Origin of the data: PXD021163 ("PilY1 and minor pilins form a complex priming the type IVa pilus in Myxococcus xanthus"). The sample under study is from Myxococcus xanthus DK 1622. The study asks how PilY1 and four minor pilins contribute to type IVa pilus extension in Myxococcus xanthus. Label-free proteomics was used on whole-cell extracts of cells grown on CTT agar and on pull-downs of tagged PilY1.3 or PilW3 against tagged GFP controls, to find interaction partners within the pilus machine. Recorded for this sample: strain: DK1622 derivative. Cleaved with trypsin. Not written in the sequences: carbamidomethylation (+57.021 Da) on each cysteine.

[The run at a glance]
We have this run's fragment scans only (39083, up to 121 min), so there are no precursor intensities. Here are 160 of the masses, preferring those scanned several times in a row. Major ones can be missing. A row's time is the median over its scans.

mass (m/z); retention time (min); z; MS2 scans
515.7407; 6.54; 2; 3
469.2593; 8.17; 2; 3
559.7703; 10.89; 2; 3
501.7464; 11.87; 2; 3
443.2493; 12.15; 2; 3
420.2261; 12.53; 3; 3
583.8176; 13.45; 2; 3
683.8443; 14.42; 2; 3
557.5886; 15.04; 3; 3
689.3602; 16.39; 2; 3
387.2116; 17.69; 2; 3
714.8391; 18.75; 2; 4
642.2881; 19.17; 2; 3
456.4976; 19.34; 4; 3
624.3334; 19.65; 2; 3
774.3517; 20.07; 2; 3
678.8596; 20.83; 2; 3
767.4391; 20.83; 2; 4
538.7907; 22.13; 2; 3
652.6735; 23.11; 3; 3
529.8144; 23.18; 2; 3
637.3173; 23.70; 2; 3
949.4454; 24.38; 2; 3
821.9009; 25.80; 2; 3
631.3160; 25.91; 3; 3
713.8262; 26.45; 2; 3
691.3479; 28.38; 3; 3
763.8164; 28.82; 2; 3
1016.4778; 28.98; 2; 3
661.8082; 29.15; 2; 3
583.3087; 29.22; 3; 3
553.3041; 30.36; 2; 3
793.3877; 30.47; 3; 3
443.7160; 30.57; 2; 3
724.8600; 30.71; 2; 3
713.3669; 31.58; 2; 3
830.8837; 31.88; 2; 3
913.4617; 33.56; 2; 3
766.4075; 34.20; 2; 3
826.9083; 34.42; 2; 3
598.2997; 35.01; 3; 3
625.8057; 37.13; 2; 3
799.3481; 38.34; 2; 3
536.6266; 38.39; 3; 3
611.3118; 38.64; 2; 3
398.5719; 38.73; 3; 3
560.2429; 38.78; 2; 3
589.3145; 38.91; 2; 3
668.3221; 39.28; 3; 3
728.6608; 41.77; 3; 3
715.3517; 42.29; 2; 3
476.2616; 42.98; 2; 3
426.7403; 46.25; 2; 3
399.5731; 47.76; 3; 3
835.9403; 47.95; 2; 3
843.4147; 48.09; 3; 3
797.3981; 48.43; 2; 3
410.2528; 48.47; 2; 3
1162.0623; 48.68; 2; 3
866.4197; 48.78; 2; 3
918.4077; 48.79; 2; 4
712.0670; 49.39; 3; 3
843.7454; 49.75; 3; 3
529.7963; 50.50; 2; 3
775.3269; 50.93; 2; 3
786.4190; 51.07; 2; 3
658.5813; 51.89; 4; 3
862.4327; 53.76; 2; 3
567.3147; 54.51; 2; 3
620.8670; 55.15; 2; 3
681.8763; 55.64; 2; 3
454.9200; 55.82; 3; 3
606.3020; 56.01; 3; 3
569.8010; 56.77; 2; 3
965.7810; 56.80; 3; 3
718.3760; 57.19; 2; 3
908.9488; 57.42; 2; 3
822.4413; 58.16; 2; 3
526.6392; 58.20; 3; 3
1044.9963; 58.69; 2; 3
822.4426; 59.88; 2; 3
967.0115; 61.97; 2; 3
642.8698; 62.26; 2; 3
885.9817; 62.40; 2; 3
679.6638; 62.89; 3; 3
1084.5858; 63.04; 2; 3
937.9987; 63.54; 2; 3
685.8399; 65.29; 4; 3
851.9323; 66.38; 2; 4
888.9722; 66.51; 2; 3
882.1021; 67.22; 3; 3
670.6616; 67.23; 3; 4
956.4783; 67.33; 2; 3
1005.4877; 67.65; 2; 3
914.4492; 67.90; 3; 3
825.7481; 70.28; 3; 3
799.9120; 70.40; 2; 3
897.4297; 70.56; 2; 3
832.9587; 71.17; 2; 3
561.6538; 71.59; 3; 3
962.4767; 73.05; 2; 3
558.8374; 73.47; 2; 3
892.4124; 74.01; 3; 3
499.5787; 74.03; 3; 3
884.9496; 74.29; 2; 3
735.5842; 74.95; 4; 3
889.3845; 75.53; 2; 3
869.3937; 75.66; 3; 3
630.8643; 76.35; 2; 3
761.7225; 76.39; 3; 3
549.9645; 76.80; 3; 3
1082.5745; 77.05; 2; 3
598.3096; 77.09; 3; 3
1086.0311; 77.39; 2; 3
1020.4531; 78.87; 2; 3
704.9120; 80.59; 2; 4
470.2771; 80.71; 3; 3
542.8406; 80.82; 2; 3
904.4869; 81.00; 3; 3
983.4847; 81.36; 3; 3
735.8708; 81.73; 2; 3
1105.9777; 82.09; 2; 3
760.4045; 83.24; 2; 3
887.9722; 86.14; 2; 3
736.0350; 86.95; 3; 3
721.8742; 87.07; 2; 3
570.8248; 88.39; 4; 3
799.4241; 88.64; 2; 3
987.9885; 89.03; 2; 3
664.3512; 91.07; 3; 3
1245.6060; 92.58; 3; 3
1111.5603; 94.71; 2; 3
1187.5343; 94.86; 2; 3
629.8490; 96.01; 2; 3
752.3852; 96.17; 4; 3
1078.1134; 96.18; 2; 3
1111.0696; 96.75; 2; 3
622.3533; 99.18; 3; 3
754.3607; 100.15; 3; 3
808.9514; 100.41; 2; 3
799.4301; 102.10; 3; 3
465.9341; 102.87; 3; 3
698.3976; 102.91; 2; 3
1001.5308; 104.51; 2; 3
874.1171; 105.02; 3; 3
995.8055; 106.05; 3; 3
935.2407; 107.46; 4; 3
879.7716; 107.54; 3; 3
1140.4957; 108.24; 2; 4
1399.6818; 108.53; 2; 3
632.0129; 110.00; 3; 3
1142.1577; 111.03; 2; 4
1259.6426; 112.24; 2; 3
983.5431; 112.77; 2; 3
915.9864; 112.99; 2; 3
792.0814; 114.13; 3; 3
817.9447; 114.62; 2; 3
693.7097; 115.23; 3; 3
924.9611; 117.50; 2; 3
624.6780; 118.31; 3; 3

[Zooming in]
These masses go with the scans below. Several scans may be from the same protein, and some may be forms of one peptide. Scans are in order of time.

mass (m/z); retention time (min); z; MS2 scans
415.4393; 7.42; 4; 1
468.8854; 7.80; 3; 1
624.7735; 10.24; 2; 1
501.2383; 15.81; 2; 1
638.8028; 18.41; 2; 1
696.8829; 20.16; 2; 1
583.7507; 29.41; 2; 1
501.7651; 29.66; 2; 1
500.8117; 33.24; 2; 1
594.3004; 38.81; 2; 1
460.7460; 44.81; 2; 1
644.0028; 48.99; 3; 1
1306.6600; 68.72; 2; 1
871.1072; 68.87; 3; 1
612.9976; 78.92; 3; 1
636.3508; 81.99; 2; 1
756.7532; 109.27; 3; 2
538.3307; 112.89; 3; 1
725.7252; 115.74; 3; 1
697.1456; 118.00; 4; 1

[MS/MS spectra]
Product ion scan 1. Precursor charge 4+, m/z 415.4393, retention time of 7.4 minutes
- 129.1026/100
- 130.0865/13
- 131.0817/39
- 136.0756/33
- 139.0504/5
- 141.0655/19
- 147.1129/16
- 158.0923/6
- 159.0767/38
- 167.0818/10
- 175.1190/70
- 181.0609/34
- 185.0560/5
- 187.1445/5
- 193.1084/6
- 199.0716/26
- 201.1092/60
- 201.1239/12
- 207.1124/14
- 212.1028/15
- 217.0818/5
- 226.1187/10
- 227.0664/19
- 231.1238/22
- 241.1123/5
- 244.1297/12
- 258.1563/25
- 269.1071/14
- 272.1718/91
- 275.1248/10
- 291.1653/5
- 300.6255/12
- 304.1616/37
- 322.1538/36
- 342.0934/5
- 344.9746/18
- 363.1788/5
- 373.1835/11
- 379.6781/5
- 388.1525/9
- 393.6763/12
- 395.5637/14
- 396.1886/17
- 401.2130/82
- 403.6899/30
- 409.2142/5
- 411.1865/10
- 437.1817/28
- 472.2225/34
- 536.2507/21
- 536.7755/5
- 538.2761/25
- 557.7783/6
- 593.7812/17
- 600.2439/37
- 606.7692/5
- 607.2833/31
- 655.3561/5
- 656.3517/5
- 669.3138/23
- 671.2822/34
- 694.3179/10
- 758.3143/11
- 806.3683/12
Identified fragments: {"158.0923": "y1-NH3", "175.1190": "y1", "201.1092": "y3²⁺", "217.0818": "a2", "227.0664": "b2-H2O", "304.1616": "y2", "342.0934": "b3-H2O", "396.1886": "y9³⁺", "401.2130": "y3", "403.6899": "y6²⁺", "411.1865": "precursor-NH3⁴⁺", "472.2225": "y7²⁺", "538.2761": "y4", "593.7812": "y9²⁺", "669.3138": "y5", "806.3683": "y6"}
Candidate sequences:
- EDDLDKHHMHPER - 0.99

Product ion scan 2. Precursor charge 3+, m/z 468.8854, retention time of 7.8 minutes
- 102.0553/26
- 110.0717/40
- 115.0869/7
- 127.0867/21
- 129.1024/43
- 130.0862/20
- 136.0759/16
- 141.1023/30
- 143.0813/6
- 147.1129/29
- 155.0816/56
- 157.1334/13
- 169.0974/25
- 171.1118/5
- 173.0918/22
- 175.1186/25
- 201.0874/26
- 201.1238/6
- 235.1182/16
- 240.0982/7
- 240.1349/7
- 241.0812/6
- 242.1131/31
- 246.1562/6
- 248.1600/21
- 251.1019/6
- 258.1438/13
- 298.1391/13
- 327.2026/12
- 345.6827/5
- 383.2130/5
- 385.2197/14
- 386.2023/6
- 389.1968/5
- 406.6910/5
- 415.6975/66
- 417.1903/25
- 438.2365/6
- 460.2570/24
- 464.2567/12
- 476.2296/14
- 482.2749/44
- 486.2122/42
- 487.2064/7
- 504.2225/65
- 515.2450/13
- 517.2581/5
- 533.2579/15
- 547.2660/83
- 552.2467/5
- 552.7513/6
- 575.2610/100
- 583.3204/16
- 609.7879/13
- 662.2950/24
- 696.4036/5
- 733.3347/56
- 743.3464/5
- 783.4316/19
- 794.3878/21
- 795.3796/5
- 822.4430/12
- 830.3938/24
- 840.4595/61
Identified fragments: {"102.0553": "imm(E)", "129.1024": "y1-H2O", "130.0862": "y1-NH3", "147.1129": "y1", "240.1349": "internal-APA", "258.1438": "y2-H2O", "298.1391": "internal-PAE", "386.2023": "y3-H2O", "389.1968": "a3", "406.6910": "y7-H2O²⁺", "415.6975": "y7²⁺", "417.1903": "b3", "476.2296": "a4", "486.2122": "b4-H2O", "504.2225": "b4", "515.2450": "y4-H2O", "533.2579": "y4", "547.2660": "a5", "575.2610": "b5", "662.2950": "y5", "733.3347": "y6", "743.3464": "b7", "830.3938": "y7"}
Candidate sequences:
- RMESAPAEEQEK - 0.99

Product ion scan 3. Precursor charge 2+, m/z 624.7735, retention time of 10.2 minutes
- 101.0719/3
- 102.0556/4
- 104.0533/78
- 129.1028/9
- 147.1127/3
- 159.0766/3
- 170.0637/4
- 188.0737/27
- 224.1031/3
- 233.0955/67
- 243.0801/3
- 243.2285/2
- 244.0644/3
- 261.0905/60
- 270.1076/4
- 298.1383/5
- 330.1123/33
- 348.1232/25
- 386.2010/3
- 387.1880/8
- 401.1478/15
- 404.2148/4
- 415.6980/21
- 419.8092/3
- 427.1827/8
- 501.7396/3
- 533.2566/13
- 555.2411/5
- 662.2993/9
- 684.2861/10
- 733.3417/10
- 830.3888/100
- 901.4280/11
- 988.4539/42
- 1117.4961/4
Relative to scan 2, the neutral mass is about 156.10 Da lighter. Shared peaks include scan 2's y1, y4, y5, y6, y7 and y7²⁺. Shifted by that mass: scan 2's b3 to 261.0905 (b2 here), b4 to 348.1232 (b3 here).
Identified fragments: {"101.0719": "imm(Q)", "102.0556": "imm(E)", "104.0533": "imm(M)", "129.1028": "y1-H2O", "147.1127": "y1", "159.0766": "internal-SA", "233.0955": "a2", "243.0801": "b2-H2O", "261.0905": "b2", "298.1383": "internal-PAE", "330.1123": "b3-H2O", "348.1232": "b3", "386.2010": "y3-H2O", "387.1880": "y3-NH3", "401.1478": "b4-H2O", "404.2148": "y3", "415.6980": "y7²⁺", "427.1827": "internal-PAEE", "533.2566": "y4", "555.2411": "internal-PAEEQ", "662.2993": "y5", "684.2861": "internal-PAEEQE", "733.3417": "y6", "830.3888": "y7", "901.4280": "y8", "988.4539": "y9", "1117.4961": "y10"}
Candidate sequences:
- MESAPAEEQEK - 0.99

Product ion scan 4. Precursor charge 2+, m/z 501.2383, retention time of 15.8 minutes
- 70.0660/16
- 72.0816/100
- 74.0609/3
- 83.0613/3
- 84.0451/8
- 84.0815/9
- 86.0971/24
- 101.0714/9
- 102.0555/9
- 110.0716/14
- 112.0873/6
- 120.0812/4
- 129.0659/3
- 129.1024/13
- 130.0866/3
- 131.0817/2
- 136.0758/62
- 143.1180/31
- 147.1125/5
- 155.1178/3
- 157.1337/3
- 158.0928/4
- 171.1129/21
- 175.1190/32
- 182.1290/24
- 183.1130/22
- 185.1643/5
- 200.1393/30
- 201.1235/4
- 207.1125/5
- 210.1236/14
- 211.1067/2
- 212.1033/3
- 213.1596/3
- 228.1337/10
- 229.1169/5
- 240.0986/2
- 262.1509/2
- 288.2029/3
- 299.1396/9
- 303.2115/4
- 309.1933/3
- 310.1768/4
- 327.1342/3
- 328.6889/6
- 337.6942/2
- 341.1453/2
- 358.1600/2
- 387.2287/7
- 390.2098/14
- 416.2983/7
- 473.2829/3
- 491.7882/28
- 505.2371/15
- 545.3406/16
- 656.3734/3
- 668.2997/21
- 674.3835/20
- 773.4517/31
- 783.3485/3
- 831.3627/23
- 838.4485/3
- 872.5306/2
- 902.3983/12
Identified fragments: {"72.0816": "imm(V)", "84.0451": "imm(Q-NH3)", "101.0714": "imm(Q)", "112.0873": "imm(R-NH3)", "136.0758": "imm(Y)", "143.1180": "a2", "158.0928": "y1-NH3", "171.1129": "b2", "175.1190": "y1", "262.1509": "y2", "299.1396": "internal-YY-CO", "327.1342": "internal-YY", "390.2098": "y3", "505.2371": "y4", "668.2997": "y5", "831.3627": "y6", "902.3983": "y7"}
Candidate sequences:
- VAYYDQSR - 0.99

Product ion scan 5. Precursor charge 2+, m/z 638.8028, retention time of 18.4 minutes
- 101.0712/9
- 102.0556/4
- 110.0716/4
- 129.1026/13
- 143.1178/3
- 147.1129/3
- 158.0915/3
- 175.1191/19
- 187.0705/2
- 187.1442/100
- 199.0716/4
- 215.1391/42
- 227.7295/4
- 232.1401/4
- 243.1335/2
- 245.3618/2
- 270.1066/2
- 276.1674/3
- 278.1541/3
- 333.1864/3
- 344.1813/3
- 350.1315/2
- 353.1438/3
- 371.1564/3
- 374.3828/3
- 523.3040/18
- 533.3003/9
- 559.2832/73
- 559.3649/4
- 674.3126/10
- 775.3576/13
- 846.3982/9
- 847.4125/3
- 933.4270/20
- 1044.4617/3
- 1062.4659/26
Identified fragments: {"102.0556": "imm(E)", "158.0915": "y1-NH3", "175.1191": "y1", "187.1442": "a2", "215.1391": "b2", "232.1401": "y2", "243.1335": "internal-LE", "333.1864": "y3", "344.1813": "b3", "559.2832": "y5", "674.3126": "y6", "775.3576": "y7", "846.3982": "y8", "933.4270": "y9", "1044.4617": "y10-H2O", "1062.4659": "y10"}
Candidate sequences:
- TLESATDPETGR - 0.99

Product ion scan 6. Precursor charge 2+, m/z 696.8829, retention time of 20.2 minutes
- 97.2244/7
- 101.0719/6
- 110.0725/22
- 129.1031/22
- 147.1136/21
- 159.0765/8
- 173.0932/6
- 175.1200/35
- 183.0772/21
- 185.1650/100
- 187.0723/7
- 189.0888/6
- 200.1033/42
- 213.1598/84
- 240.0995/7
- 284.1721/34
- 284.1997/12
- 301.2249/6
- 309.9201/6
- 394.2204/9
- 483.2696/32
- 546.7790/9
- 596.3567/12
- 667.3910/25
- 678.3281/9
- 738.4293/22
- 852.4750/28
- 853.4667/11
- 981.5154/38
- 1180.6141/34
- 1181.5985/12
Identified fragments: {"101.0719": "imm(Q)", "110.0725": "imm(H)", "129.1031": "y1-H2O", "147.1136": "y1", "185.1650": "a2", "200.1033": "internal-AQ", "213.1598": "b2", "284.1721": "y2", "284.1997": "b3", "394.2204": "y3-H2O", "483.2696": "y4", "546.7790": "y10-NH3²⁺", "596.3567": "y5", "667.3910": "y6", "738.4293": "y7", "852.4750": "y8", "981.5154": "y9", "1180.6141": "y11"}
Candidate sequences:
- LVAQENAALAQHK - 0.99

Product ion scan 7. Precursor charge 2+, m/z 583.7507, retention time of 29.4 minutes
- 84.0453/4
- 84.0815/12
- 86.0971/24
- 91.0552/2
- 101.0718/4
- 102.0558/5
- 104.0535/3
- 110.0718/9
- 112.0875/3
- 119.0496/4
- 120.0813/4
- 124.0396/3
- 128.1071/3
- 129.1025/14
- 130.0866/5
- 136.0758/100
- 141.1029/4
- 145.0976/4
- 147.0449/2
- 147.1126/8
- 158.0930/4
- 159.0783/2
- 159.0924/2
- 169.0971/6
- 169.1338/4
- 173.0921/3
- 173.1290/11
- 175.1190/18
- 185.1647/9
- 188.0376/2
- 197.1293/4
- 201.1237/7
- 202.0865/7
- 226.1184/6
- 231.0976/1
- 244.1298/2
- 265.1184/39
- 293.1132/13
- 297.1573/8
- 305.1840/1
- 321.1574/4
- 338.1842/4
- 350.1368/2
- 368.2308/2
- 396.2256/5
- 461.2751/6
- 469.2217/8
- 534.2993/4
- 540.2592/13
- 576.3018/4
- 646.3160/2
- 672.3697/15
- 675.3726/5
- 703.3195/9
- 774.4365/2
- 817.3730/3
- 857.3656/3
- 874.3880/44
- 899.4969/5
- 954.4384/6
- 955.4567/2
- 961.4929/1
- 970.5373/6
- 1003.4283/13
Identified fragments: {"84.0453": "imm(E-H2O)", "102.0558": "imm(E)", "104.0535": "imm(M)", "112.0875": "imm(R-NH3)", "136.0758": "imm(Y)", "158.0930": "y1-NH3", "175.1190": "y1", "265.1184": "a2", "293.1132": "b2", "321.1574": "y2-NH3", "338.1842": "y2", "350.1368": "b3", "469.2217": "y3", "540.2592": "y4", "703.3195": "y5", "817.3730": "y6", "857.3656": "y7-NH3", "874.3880": "y7", "1003.4283": "y8"}
Candidate sequences:
- YEGNYAMYR - 0.99
Likely also present: VTVDKDNTTVVDGVGTK, 3+, precursor 583.31. Ions: y1 147.1126, b2 201.1237, y3 305.1840, y5 461.2751, y6 576.3018, y8 774.4365

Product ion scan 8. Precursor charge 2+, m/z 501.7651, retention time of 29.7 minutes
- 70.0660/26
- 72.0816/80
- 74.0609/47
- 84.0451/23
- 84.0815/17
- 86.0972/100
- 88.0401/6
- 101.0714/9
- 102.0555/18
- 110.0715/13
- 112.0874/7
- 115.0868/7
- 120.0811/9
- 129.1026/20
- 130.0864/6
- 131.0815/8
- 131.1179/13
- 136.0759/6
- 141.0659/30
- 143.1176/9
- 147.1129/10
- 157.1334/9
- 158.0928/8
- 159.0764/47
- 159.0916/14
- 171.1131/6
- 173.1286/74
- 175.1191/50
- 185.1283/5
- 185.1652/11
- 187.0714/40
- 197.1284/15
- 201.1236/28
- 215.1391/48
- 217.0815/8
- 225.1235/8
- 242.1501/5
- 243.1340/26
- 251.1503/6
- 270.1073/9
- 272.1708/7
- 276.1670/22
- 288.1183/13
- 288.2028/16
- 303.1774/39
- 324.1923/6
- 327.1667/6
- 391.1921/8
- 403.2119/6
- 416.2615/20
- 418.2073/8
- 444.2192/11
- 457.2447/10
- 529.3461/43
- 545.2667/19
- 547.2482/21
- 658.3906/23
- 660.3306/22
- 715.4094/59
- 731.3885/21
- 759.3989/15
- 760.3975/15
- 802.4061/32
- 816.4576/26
Identified fragments: {"74.0609": "imm(T)", "84.0451": "imm(E-H2O)", "86.0972": "imm(L/I)", "88.0401": "imm(D)", "101.0714": "imm(Q)", "102.0555": "imm(E)", "112.0874": "imm(R-NH3)", "158.0928": "y1-NH3", "159.0764": "a2", "175.1191": "y1", "187.0714": "b2", "270.1073": "b3-H2O", "288.1183": "b3", "288.2028": "y2", "416.2615": "y3", "457.2447": "y8-H2O²⁺", "529.3461": "y4", "658.3906": "y5", "715.4094": "y6", "816.4576": "y7"}
Candidate sequences:
- ADTGELQLR - 0.99

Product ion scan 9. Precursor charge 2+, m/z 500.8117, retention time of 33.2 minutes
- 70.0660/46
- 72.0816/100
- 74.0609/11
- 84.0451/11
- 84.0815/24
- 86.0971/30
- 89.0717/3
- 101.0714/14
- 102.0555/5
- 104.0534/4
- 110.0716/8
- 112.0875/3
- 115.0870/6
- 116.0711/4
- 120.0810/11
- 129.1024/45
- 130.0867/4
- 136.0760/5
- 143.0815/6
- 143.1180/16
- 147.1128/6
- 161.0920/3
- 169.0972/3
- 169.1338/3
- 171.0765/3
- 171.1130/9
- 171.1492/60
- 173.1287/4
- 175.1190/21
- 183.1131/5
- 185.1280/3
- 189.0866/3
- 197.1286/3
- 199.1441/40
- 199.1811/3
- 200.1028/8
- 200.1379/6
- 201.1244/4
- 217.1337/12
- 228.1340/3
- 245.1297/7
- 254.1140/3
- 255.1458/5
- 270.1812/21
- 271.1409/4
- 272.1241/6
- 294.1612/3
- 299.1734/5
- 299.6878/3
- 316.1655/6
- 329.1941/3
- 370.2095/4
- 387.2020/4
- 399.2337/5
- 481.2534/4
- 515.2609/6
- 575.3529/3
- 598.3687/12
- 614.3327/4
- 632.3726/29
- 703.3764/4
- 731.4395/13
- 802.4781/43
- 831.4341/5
Identified fragments: {"72.0816": "imm(V)", "74.0609": "imm(T)", "112.0875": "imm(R-NH3)", "143.1180": "internal-VA-CO", "171.1130": "internal-VA", "171.1492": "a2", "173.1287": "internal-TV-CO", "175.1190": "y1", "183.1131": "internal-TV-H2O", "199.1441": "b2", "201.1244": "internal-TV", "228.1340": "internal-AVG", "270.1812": "b3", "575.3529": "y5", "632.3726": "y6", "731.4395": "y7", "802.4781": "y8"}
Candidate sequences:
- VVAVGTTVVR - 0.99

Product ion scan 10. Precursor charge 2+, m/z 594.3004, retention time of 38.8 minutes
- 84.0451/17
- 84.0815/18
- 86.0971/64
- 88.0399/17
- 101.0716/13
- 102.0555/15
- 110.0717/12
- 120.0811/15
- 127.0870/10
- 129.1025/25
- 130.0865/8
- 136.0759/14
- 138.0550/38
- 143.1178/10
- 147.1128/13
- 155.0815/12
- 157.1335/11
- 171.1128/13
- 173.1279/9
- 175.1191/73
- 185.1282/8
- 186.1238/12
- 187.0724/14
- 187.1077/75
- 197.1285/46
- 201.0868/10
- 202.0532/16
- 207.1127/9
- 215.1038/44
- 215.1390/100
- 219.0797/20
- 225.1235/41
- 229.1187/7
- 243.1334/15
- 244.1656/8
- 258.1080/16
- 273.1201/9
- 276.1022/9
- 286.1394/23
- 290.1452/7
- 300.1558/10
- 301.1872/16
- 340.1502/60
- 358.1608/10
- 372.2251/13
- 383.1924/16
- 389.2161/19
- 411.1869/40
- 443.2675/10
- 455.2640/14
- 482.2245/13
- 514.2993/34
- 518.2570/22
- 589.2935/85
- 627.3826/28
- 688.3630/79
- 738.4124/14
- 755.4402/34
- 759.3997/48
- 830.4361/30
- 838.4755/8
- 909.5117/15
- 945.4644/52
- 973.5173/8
Identified fragments: {"84.0451": "imm(E-H2O)", "86.0971": "imm(L/I)", "88.0399": "imm(D)", "102.0555": "a1", "143.1178": "internal-AV-CO", "171.1128": "internal-AV", "175.1191": "y1", "187.0724": "internal-DA", "187.1077": "internal-VD-CO", "201.0868": "internal-AE", "215.1038": "internal-VD", "215.1390": "a2", "225.1235": "b2-H2O", "229.1187": "internal-LD", "243.1334": "b2", "258.1080": "internal-DAA", "273.1201": "y2-NH3", "290.1452": "y2", "300.1558": "internal-LDA", "340.1502": "b3-H2O", "358.1608": "b3", "389.2161": "y3", "411.1869": "b4-H2O", "482.2245": "b5-H2O", "518.2570": "y4", "589.2935": "y5", "688.3630": "y6", "759.3997": "y7", "830.4361": "y8", "945.4644": "y9"}
Candidate sequences:
- ELDAAVAEVDR - 0.99

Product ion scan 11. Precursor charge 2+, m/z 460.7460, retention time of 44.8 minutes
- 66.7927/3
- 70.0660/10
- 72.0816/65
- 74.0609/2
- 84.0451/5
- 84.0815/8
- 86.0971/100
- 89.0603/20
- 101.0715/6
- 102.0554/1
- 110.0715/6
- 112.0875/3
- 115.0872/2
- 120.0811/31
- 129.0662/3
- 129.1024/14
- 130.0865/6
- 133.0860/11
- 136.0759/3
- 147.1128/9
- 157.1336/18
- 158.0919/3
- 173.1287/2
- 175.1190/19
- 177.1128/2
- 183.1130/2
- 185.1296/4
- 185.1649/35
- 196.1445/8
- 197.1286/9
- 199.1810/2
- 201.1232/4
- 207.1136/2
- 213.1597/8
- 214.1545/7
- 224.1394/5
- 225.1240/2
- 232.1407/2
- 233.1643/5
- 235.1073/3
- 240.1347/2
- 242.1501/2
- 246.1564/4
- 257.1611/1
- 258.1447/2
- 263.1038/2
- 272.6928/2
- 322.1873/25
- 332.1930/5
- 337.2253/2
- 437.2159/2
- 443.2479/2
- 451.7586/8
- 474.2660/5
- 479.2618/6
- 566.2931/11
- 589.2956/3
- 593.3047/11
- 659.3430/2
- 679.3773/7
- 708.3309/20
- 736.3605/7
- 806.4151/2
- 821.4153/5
Identified fragments: {"72.0816": "imm(V)", "86.0971": "imm(L/I)", "112.0875": "imm(R-NH3)", "120.0811": "imm(F)", "158.0919": "y1-NH3", "175.1190": "y1", "185.1649": "a2", "213.1597": "b2", "235.1073": "internal-DF-CO", "263.1038": "internal-DF", "322.1873": "y2", "437.2159": "y3", "593.3047": "y5", "708.3309": "y6", "821.4153": "y7"}
Candidate sequences:
- VLDGVDFR - 0.99

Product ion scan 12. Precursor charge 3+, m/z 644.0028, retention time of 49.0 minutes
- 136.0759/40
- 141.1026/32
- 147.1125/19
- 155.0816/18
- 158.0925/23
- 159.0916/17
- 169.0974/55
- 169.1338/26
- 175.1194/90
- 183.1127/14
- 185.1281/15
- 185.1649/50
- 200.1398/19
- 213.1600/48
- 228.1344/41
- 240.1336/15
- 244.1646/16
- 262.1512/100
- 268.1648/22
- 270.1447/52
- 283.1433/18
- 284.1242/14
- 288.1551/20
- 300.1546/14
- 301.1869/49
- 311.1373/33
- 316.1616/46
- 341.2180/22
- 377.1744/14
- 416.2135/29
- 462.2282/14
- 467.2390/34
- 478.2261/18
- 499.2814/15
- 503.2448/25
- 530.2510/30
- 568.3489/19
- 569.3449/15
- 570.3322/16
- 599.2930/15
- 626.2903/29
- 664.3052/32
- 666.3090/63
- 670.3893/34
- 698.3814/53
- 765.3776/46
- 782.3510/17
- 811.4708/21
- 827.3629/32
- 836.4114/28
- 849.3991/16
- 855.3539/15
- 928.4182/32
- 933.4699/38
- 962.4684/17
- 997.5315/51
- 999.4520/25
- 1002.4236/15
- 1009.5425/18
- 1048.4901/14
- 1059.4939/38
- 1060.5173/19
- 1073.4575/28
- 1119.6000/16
Identified fragments: {"136.0759": "imm(Y)", "147.1125": "y1", "183.1127": "b2-NH3", "200.1398": "b2", "240.1336": "b3-NH3", "244.1646": "y2", "268.1648": "internal-PAV", "284.1242": "internal-ADP", "300.1546": "internal-GLE", "301.1869": "y3", "416.2135": "y4", "467.2390": "y9²⁺", "499.2814": "b5", "503.2448": "y5", "570.3322": "b6", "666.3090": "y6", "670.3893": "a7", "698.3814": "b7", "765.3776": "y7", "811.4708": "b8", "836.4114": "y8", "933.4699": "y9", "997.5315": "b10", "1048.4901": "y10"}
Candidate sequences:
- KAGLEAQLADPAVYSN(+0.98)GPK - 0.99

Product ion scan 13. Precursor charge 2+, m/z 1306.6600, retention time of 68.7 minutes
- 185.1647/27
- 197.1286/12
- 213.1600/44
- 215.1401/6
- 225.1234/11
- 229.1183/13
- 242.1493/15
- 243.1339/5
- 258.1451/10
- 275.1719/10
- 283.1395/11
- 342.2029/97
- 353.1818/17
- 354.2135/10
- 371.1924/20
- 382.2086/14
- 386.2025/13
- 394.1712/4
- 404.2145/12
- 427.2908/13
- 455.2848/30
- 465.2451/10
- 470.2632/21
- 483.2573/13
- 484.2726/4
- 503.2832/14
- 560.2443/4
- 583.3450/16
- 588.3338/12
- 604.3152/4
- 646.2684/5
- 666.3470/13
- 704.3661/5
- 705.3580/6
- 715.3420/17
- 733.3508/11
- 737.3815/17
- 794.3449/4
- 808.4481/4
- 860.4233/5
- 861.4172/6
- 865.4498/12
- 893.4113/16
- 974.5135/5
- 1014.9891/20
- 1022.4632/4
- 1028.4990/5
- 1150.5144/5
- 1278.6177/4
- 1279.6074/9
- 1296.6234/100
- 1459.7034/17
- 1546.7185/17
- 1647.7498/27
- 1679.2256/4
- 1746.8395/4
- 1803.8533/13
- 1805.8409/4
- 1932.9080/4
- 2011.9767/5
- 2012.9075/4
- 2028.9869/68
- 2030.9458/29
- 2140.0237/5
Identified fragments: {"185.1647": "a2", "213.1600": "b2", "215.1401": "internal-EI-CO", "225.1234": "internal-EI-H2O", "229.1183": "internal-VE", "242.1493": "internal-IQ", "243.1339": "internal-EI", "258.1451": "y2-NH3", "275.1719": "y2", "283.1395": "internal-QPG", "342.2029": "b3", "353.1818": "internal-EIQ-H2O", "371.1924": "internal-EIQ", "382.2086": "internal-PGAGV", "386.2025": "y3-H2O", "404.2145": "y3", "427.2908": "a4", "455.2848": "b4", "470.2632": "internal-VEIQ", "483.2573": "internal-PGAGVT", "503.2832": "y4", "560.2443": "internal-PGNYQ", "583.3450": "b5", "666.3470": "y5", "737.3815": "y6", "808.4481": "b8", "865.4498": "y7", "1014.9891": "y19²⁺", "1028.4990": "y8", "1278.6177": "y11-H2O", "1279.6074": "y11-NH3", "1296.6234": "y11", "1546.7185": "y13", "1647.7498": "y14", "1803.8533": "y16", "2028.9869": "y19"}
Candidate sequences:
- IVEIQPGAGVTSYPGNYQAYVEQK selected as M+1 - 0.99

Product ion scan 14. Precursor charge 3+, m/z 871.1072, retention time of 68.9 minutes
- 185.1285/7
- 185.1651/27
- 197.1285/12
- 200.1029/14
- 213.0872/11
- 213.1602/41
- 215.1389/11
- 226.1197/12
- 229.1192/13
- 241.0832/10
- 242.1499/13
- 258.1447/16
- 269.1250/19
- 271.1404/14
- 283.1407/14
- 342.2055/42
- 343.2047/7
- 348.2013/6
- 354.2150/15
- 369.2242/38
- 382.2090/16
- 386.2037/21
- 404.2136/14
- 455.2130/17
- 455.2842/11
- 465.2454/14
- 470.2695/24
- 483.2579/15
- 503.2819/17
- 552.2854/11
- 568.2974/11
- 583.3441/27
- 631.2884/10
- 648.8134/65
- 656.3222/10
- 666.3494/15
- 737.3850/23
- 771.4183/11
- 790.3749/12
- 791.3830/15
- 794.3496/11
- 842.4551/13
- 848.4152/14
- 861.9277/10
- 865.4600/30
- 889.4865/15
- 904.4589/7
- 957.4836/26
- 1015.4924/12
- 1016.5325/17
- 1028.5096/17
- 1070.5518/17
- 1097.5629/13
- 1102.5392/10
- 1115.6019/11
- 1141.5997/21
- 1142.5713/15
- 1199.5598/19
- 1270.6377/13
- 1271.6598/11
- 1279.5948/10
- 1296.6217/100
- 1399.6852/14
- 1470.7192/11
Identified fragments: {"185.1651": "a2", "200.1029": "internal-QA", "213.1602": "b2", "226.1197": "internal-QP", "229.1192": "internal-VE", "242.1499": "internal-IQ", "258.1447": "y2-NH3", "269.1250": "internal-PGN", "283.1407": "internal-QPG", "342.2055": "b3", "382.2090": "internal-PGAGV", "386.2037": "y3-H2O", "404.2136": "y3", "455.2842": "b4", "483.2579": "internal-PGAGVT", "503.2819": "y4", "583.3441": "b5", "648.8134": "y11²⁺", "666.3494": "y5", "737.3850": "y6", "848.4152": "y7-NH3", "1028.5096": "y8", "1199.5598": "y10", "1279.5948": "y11-NH3", "1296.6217": "y11"}
Candidate sequences:
- IVEIQPGAGVTSYPGNYQAYVEQK - 0.90
Likely also present: AAQAEEALDAMGLTPPR, 2+, precursor 870.93. Ions: b3 271.1404, y3 369.2242, y4 470.2695, y7 771.4183, y8 842.4551, y9 957.4836, y11 1141.5997, y12 1270.6377, y13 1399.6852, y14 1470.7192

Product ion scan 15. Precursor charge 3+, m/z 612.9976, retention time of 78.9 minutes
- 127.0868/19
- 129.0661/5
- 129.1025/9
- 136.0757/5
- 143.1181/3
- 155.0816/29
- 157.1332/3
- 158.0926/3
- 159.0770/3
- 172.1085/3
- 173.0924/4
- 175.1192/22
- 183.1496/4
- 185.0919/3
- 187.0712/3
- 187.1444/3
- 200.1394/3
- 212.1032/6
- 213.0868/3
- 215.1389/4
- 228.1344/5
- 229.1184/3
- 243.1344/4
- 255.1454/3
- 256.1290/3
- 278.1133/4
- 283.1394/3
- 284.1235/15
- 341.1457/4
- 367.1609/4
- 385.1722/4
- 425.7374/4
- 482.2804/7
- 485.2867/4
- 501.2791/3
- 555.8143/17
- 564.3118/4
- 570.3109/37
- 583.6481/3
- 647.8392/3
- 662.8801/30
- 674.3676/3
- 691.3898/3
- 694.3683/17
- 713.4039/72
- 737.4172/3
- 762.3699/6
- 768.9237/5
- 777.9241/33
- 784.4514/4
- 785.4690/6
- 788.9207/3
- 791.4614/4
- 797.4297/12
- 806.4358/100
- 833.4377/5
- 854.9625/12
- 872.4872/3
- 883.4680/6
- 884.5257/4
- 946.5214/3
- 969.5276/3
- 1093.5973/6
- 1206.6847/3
Identified fragments: {"127.0868": "internal-GP-CO", "129.0661": "b2", "155.0816": "internal-GP", "158.0926": "y1-NH3", "159.0770": "internal-GE-CO", "175.1192": "y1", "187.0712": "internal-GE", "187.1444": "internal-TL-CO", "212.1032": "internal-GPG", "215.1389": "internal-TL", "255.1454": "a4", "283.1394": "b4", "284.1235": "internal-PGE", "341.1457": "internal-GPGE", "385.1722": "internal-PGET", "425.7374": "y7²⁺", "482.2804": "y8²⁺", "555.8143": "y9²⁺", "570.3109": "y15³⁺", "662.8801": "y11²⁺", "694.3683": "y6", "713.4039": "y12²⁺", "768.9237": "y13-H2O²⁺", "777.9241": "y13²⁺", "797.4297": "y14-H2O²⁺", "806.4358": "y14²⁺", "833.4377": "y7-NH3", "854.9625": "y15²⁺", "883.4680": "y16²⁺", "946.5214": "y8-NH3", "1093.5973": "y9-NH3", "1206.6847": "y10-NH3"}
Candidate sequences:
- AGPGETTLFIRPGFAFR - 0.99

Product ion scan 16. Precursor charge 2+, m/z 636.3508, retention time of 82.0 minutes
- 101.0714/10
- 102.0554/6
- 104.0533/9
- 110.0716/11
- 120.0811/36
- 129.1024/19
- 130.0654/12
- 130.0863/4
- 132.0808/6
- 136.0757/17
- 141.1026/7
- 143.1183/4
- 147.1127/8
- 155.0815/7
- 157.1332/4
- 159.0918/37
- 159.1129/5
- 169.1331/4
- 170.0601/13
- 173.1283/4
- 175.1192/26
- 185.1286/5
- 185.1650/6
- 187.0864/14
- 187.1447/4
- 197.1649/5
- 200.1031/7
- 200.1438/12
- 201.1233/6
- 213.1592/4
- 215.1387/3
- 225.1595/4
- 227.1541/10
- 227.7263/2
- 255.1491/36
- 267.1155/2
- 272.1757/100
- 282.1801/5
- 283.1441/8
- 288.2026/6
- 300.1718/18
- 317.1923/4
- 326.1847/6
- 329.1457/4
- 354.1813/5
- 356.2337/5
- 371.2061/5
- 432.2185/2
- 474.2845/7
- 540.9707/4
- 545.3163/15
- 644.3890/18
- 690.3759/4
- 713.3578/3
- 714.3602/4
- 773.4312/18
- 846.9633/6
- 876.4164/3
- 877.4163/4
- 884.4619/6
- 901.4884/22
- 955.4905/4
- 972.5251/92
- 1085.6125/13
Identified fragments: {"101.0714": "imm(Q)", "102.0554": "imm(E)", "157.1332": "internal-IA-CO", "159.0918": "imm(W)", "175.1192": "y1", "185.1286": "internal-IA", "200.1031": "internal-AQ", "272.1757": "a2", "288.2026": "y2", "300.1718": "b2", "329.1457": "internal-AQE", "371.2061": "b3", "474.2845": "y3", "545.3163": "y4", "644.3890": "y5", "773.4312": "y6", "884.4619": "y7-NH3", "901.4884": "y7", "955.4905": "y8-NH3", "972.5251": "y8", "1085.6125": "y9"}
Candidate sequences:
- WIAQEVAWLR - 0.99

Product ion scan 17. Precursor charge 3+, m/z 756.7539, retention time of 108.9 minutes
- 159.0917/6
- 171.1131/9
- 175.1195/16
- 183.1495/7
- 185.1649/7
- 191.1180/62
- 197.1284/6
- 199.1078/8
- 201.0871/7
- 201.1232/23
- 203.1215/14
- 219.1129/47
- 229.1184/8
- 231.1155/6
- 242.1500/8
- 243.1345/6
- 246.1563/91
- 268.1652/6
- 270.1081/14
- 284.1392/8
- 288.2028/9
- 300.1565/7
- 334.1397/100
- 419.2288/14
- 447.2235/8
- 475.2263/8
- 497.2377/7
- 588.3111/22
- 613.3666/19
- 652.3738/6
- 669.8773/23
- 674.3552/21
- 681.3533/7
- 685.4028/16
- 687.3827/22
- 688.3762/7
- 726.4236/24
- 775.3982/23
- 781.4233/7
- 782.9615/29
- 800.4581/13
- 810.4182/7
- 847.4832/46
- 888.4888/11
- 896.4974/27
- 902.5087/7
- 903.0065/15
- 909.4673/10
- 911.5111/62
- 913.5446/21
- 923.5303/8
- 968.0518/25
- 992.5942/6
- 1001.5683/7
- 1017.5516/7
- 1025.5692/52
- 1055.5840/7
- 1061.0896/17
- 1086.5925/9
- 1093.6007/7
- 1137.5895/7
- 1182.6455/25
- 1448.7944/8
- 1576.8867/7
Identified fragments: {"175.1195": "y1", "191.1180": "a2", "201.1232": "internal-DL-CO", "219.1129": "b2", "229.1184": "internal-DL", "242.1500": "internal-LQ", "243.1345": "internal-EL", "246.1563": "y2", "270.1081": "internal-PGD", "300.1565": "internal-ADL", "334.1397": "b3", "419.2288": "a4", "447.2235": "b4", "475.2263": "y4", "588.3111": "y5", "669.8773": "y12²⁺", "687.3827": "y6", "726.4236": "y13²⁺", "782.9615": "y14²⁺", "800.4581": "y7", "847.4832": "y15²⁺", "902.5087": "y16-H2O²⁺", "903.0065": "y16-NH3²⁺", "911.5111": "y16²⁺", "913.5446": "y8", "968.0518": "y17²⁺", "1025.5692": "y18²⁺", "1061.0896": "y19²⁺", "1086.5925": "b9", "1182.6455": "y11"}
Candidate sequences:
- FADLQELLRPGDLLVLNDAR - 0.99

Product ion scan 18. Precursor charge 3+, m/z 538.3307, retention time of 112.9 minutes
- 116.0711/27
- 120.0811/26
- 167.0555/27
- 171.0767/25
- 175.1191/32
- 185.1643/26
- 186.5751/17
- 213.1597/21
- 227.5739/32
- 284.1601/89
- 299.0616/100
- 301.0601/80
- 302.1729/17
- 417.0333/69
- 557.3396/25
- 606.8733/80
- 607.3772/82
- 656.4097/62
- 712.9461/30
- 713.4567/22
Identified fragments: {"171.0767": "b2-H2O", "175.1191": "y1", "185.1643": "internal-LV-CO", "213.1597": "internal-LV", "284.1601": "b3-H2O", "302.1729": "b3", "557.3396": "y10²⁺", "606.8733": "y11²⁺", "607.3772": "y11²⁺ M+1", "656.4097": "y12²⁺", "712.9461": "y13²⁺"}
Candidate sequences:
- STLVVLVSALLGRER - 0.90

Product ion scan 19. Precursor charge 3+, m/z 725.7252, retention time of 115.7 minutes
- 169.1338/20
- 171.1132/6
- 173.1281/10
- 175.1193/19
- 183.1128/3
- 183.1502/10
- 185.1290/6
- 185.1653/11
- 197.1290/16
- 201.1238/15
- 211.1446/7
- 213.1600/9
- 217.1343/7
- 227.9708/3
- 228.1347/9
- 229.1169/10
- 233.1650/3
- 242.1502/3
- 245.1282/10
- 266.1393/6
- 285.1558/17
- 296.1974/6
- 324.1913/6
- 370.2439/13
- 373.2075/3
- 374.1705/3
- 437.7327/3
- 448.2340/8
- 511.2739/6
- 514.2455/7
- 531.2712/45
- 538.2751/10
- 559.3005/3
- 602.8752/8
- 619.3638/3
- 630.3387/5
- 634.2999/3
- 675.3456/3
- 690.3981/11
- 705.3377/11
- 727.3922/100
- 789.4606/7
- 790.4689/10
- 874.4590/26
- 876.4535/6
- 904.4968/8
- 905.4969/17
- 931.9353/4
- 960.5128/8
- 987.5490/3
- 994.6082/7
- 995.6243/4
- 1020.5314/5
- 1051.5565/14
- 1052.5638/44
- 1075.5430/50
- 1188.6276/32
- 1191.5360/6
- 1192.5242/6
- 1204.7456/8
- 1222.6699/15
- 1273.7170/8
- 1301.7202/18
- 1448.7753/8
Identified fragments: {"169.1338": "internal-PV-CO", "175.1193": "y1", "185.1290": "b2", "197.1290": "internal-PV", "201.1238": "internal-LD-CO", "217.1343": "internal-FP-CO", "229.1169": "internal-LD", "245.1282": "internal-FP", "266.1393": "y4²⁺", "437.7327": "y7²⁺", "514.2455": "y4-NH3", "531.2712": "y4", "538.2751": "b9²⁺", "630.3387": "y5", "727.3922": "y6", "874.4590": "y7", "960.5128": "b8", "987.5490": "y8", "1075.5430": "b9", "1188.6276": "b10", "1273.7170": "a11", "1301.7202": "b11", "1448.7753": "b12"}
Candidate sequences:
- IALRDYLDDLLFPVPMQR - 0.99

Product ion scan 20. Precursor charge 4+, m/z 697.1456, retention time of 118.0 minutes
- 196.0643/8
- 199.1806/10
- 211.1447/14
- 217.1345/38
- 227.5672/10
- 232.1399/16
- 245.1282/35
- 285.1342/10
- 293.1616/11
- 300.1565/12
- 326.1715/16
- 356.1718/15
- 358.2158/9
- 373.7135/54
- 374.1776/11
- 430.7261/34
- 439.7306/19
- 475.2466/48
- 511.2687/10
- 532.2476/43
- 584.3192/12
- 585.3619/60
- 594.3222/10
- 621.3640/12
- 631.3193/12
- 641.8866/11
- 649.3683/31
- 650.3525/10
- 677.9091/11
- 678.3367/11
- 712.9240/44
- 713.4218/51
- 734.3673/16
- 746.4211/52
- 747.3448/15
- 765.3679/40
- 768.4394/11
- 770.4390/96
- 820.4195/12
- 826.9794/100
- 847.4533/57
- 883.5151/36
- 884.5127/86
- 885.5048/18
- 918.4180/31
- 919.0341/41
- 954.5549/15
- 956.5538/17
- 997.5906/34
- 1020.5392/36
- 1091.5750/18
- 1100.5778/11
Identified fragments: {"211.1447": "internal-LP", "285.1342": "b2", "300.1565": "internal-LDA", "356.1718": "b3", "373.7135": "y6²⁺", "374.1776": "b8-H2O²⁺", "430.7261": "b9-H2O²⁺", "439.7306": "b9²⁺", "475.2466": "b10²⁺", "641.8866": "y11²⁺", "649.3683": "y5", "678.3367": "b7", "712.9240": "y13²⁺", "713.4218": "y13²⁺ M+1", "746.4211": "y6", "765.3679": "b8", "770.4390": "y14²⁺", "826.9794": "y15²⁺", "883.5151": "y16²⁺", "919.0341": "y17²⁺", "954.5549": "y18²⁺", "956.5538": "y8"}
Candidate sequences:
- FHAPPGASLAALLDAAGRLPLPPYITR - 0.99

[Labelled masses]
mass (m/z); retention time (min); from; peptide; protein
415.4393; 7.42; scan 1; EDDLDKHHMHPER; queA
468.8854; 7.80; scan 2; RMESAPAEEQEK; ABC transporter, ATP-binding protein (Q1D9P6)
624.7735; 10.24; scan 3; MESAPAEEQEK; ABC transporter, ATP-binding protein (Q1D9P6)
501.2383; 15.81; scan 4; VAYYDQSR; ABC transporter, ATP-binding protein (Q1D9P6)
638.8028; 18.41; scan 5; TLESATDPETGR; queA
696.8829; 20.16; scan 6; LVAQENAALAQHK; ABC transporter, ATP-binding protein (Q1D9P6)
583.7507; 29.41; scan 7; YEGNYAMYR; ABC transporter, ATP-binding protein (Q1D9P6)
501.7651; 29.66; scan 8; ADTGELQLR; ABC transporter, ATP-binding protein (Q1D9P6)
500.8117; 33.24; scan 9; VVAVGTTVVR; queA
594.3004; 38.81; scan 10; ELDAAVAEVDR; ABC transporter, ATP-binding protein (Q1D9P6)
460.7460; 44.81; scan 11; VLDGVDFR; ABC transporter, ATP-binding protein (Q1D9P6)
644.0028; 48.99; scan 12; KAGLEAQLADPAVYSN(+0.98)GPK; ABC transporter, ATP-binding protein (Q1D9P6)
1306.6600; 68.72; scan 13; IVEIQPGAGVTSYPGNYQAYVEQK selected as M+1; ABC transporter, ATP-binding protein (Q1D9P6)
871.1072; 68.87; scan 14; IVEIQPGAGVTSYPGNYQAYVEQK; ABC transporter, ATP-binding protein (Q1D9P6)
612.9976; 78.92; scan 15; AGPGETTLFIRPGFAFR; queA
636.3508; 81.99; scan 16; WIAQEVAWLR; ABC transporter, ATP-binding protein (Q1D9P6)
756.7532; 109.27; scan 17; FADLQELLRPGDLLVLNDAR; queA
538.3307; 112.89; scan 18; STLVVLVSALLGRER; queA
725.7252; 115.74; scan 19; IALRDYLDDLLFPVPMQR; ABC transporter, ATP-binding protein (Q1D9P6)
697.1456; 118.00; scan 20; FHAPPGASLAALLDAAGRLPLPPYITR; queA

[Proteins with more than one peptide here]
- Scans 1, 5, 9, 15, 17, 18 and 20: 7 peptides of S-adenosylmethionine:tRNA ribosyltransferase-isomerase (queA, Q1D3B3). These scans cover residues 54-73, 156-182, 244-256, 277-298, 301-317 and 331-345 of its 371 residues.
- Scans 2, 3, 4, 6, 7, 8, 10, 11, 12, 13, 14, 16 and 19: 12 peptides of ABC transporter, ATP-binding protein (MXAN_2407, Q1D9P6). These scans cover residues 55-63, 107-118, 227-263, 267-276, 337-344, 387-394, 421-438, 522-530, 591-609 and 616-626 of its 642 residues.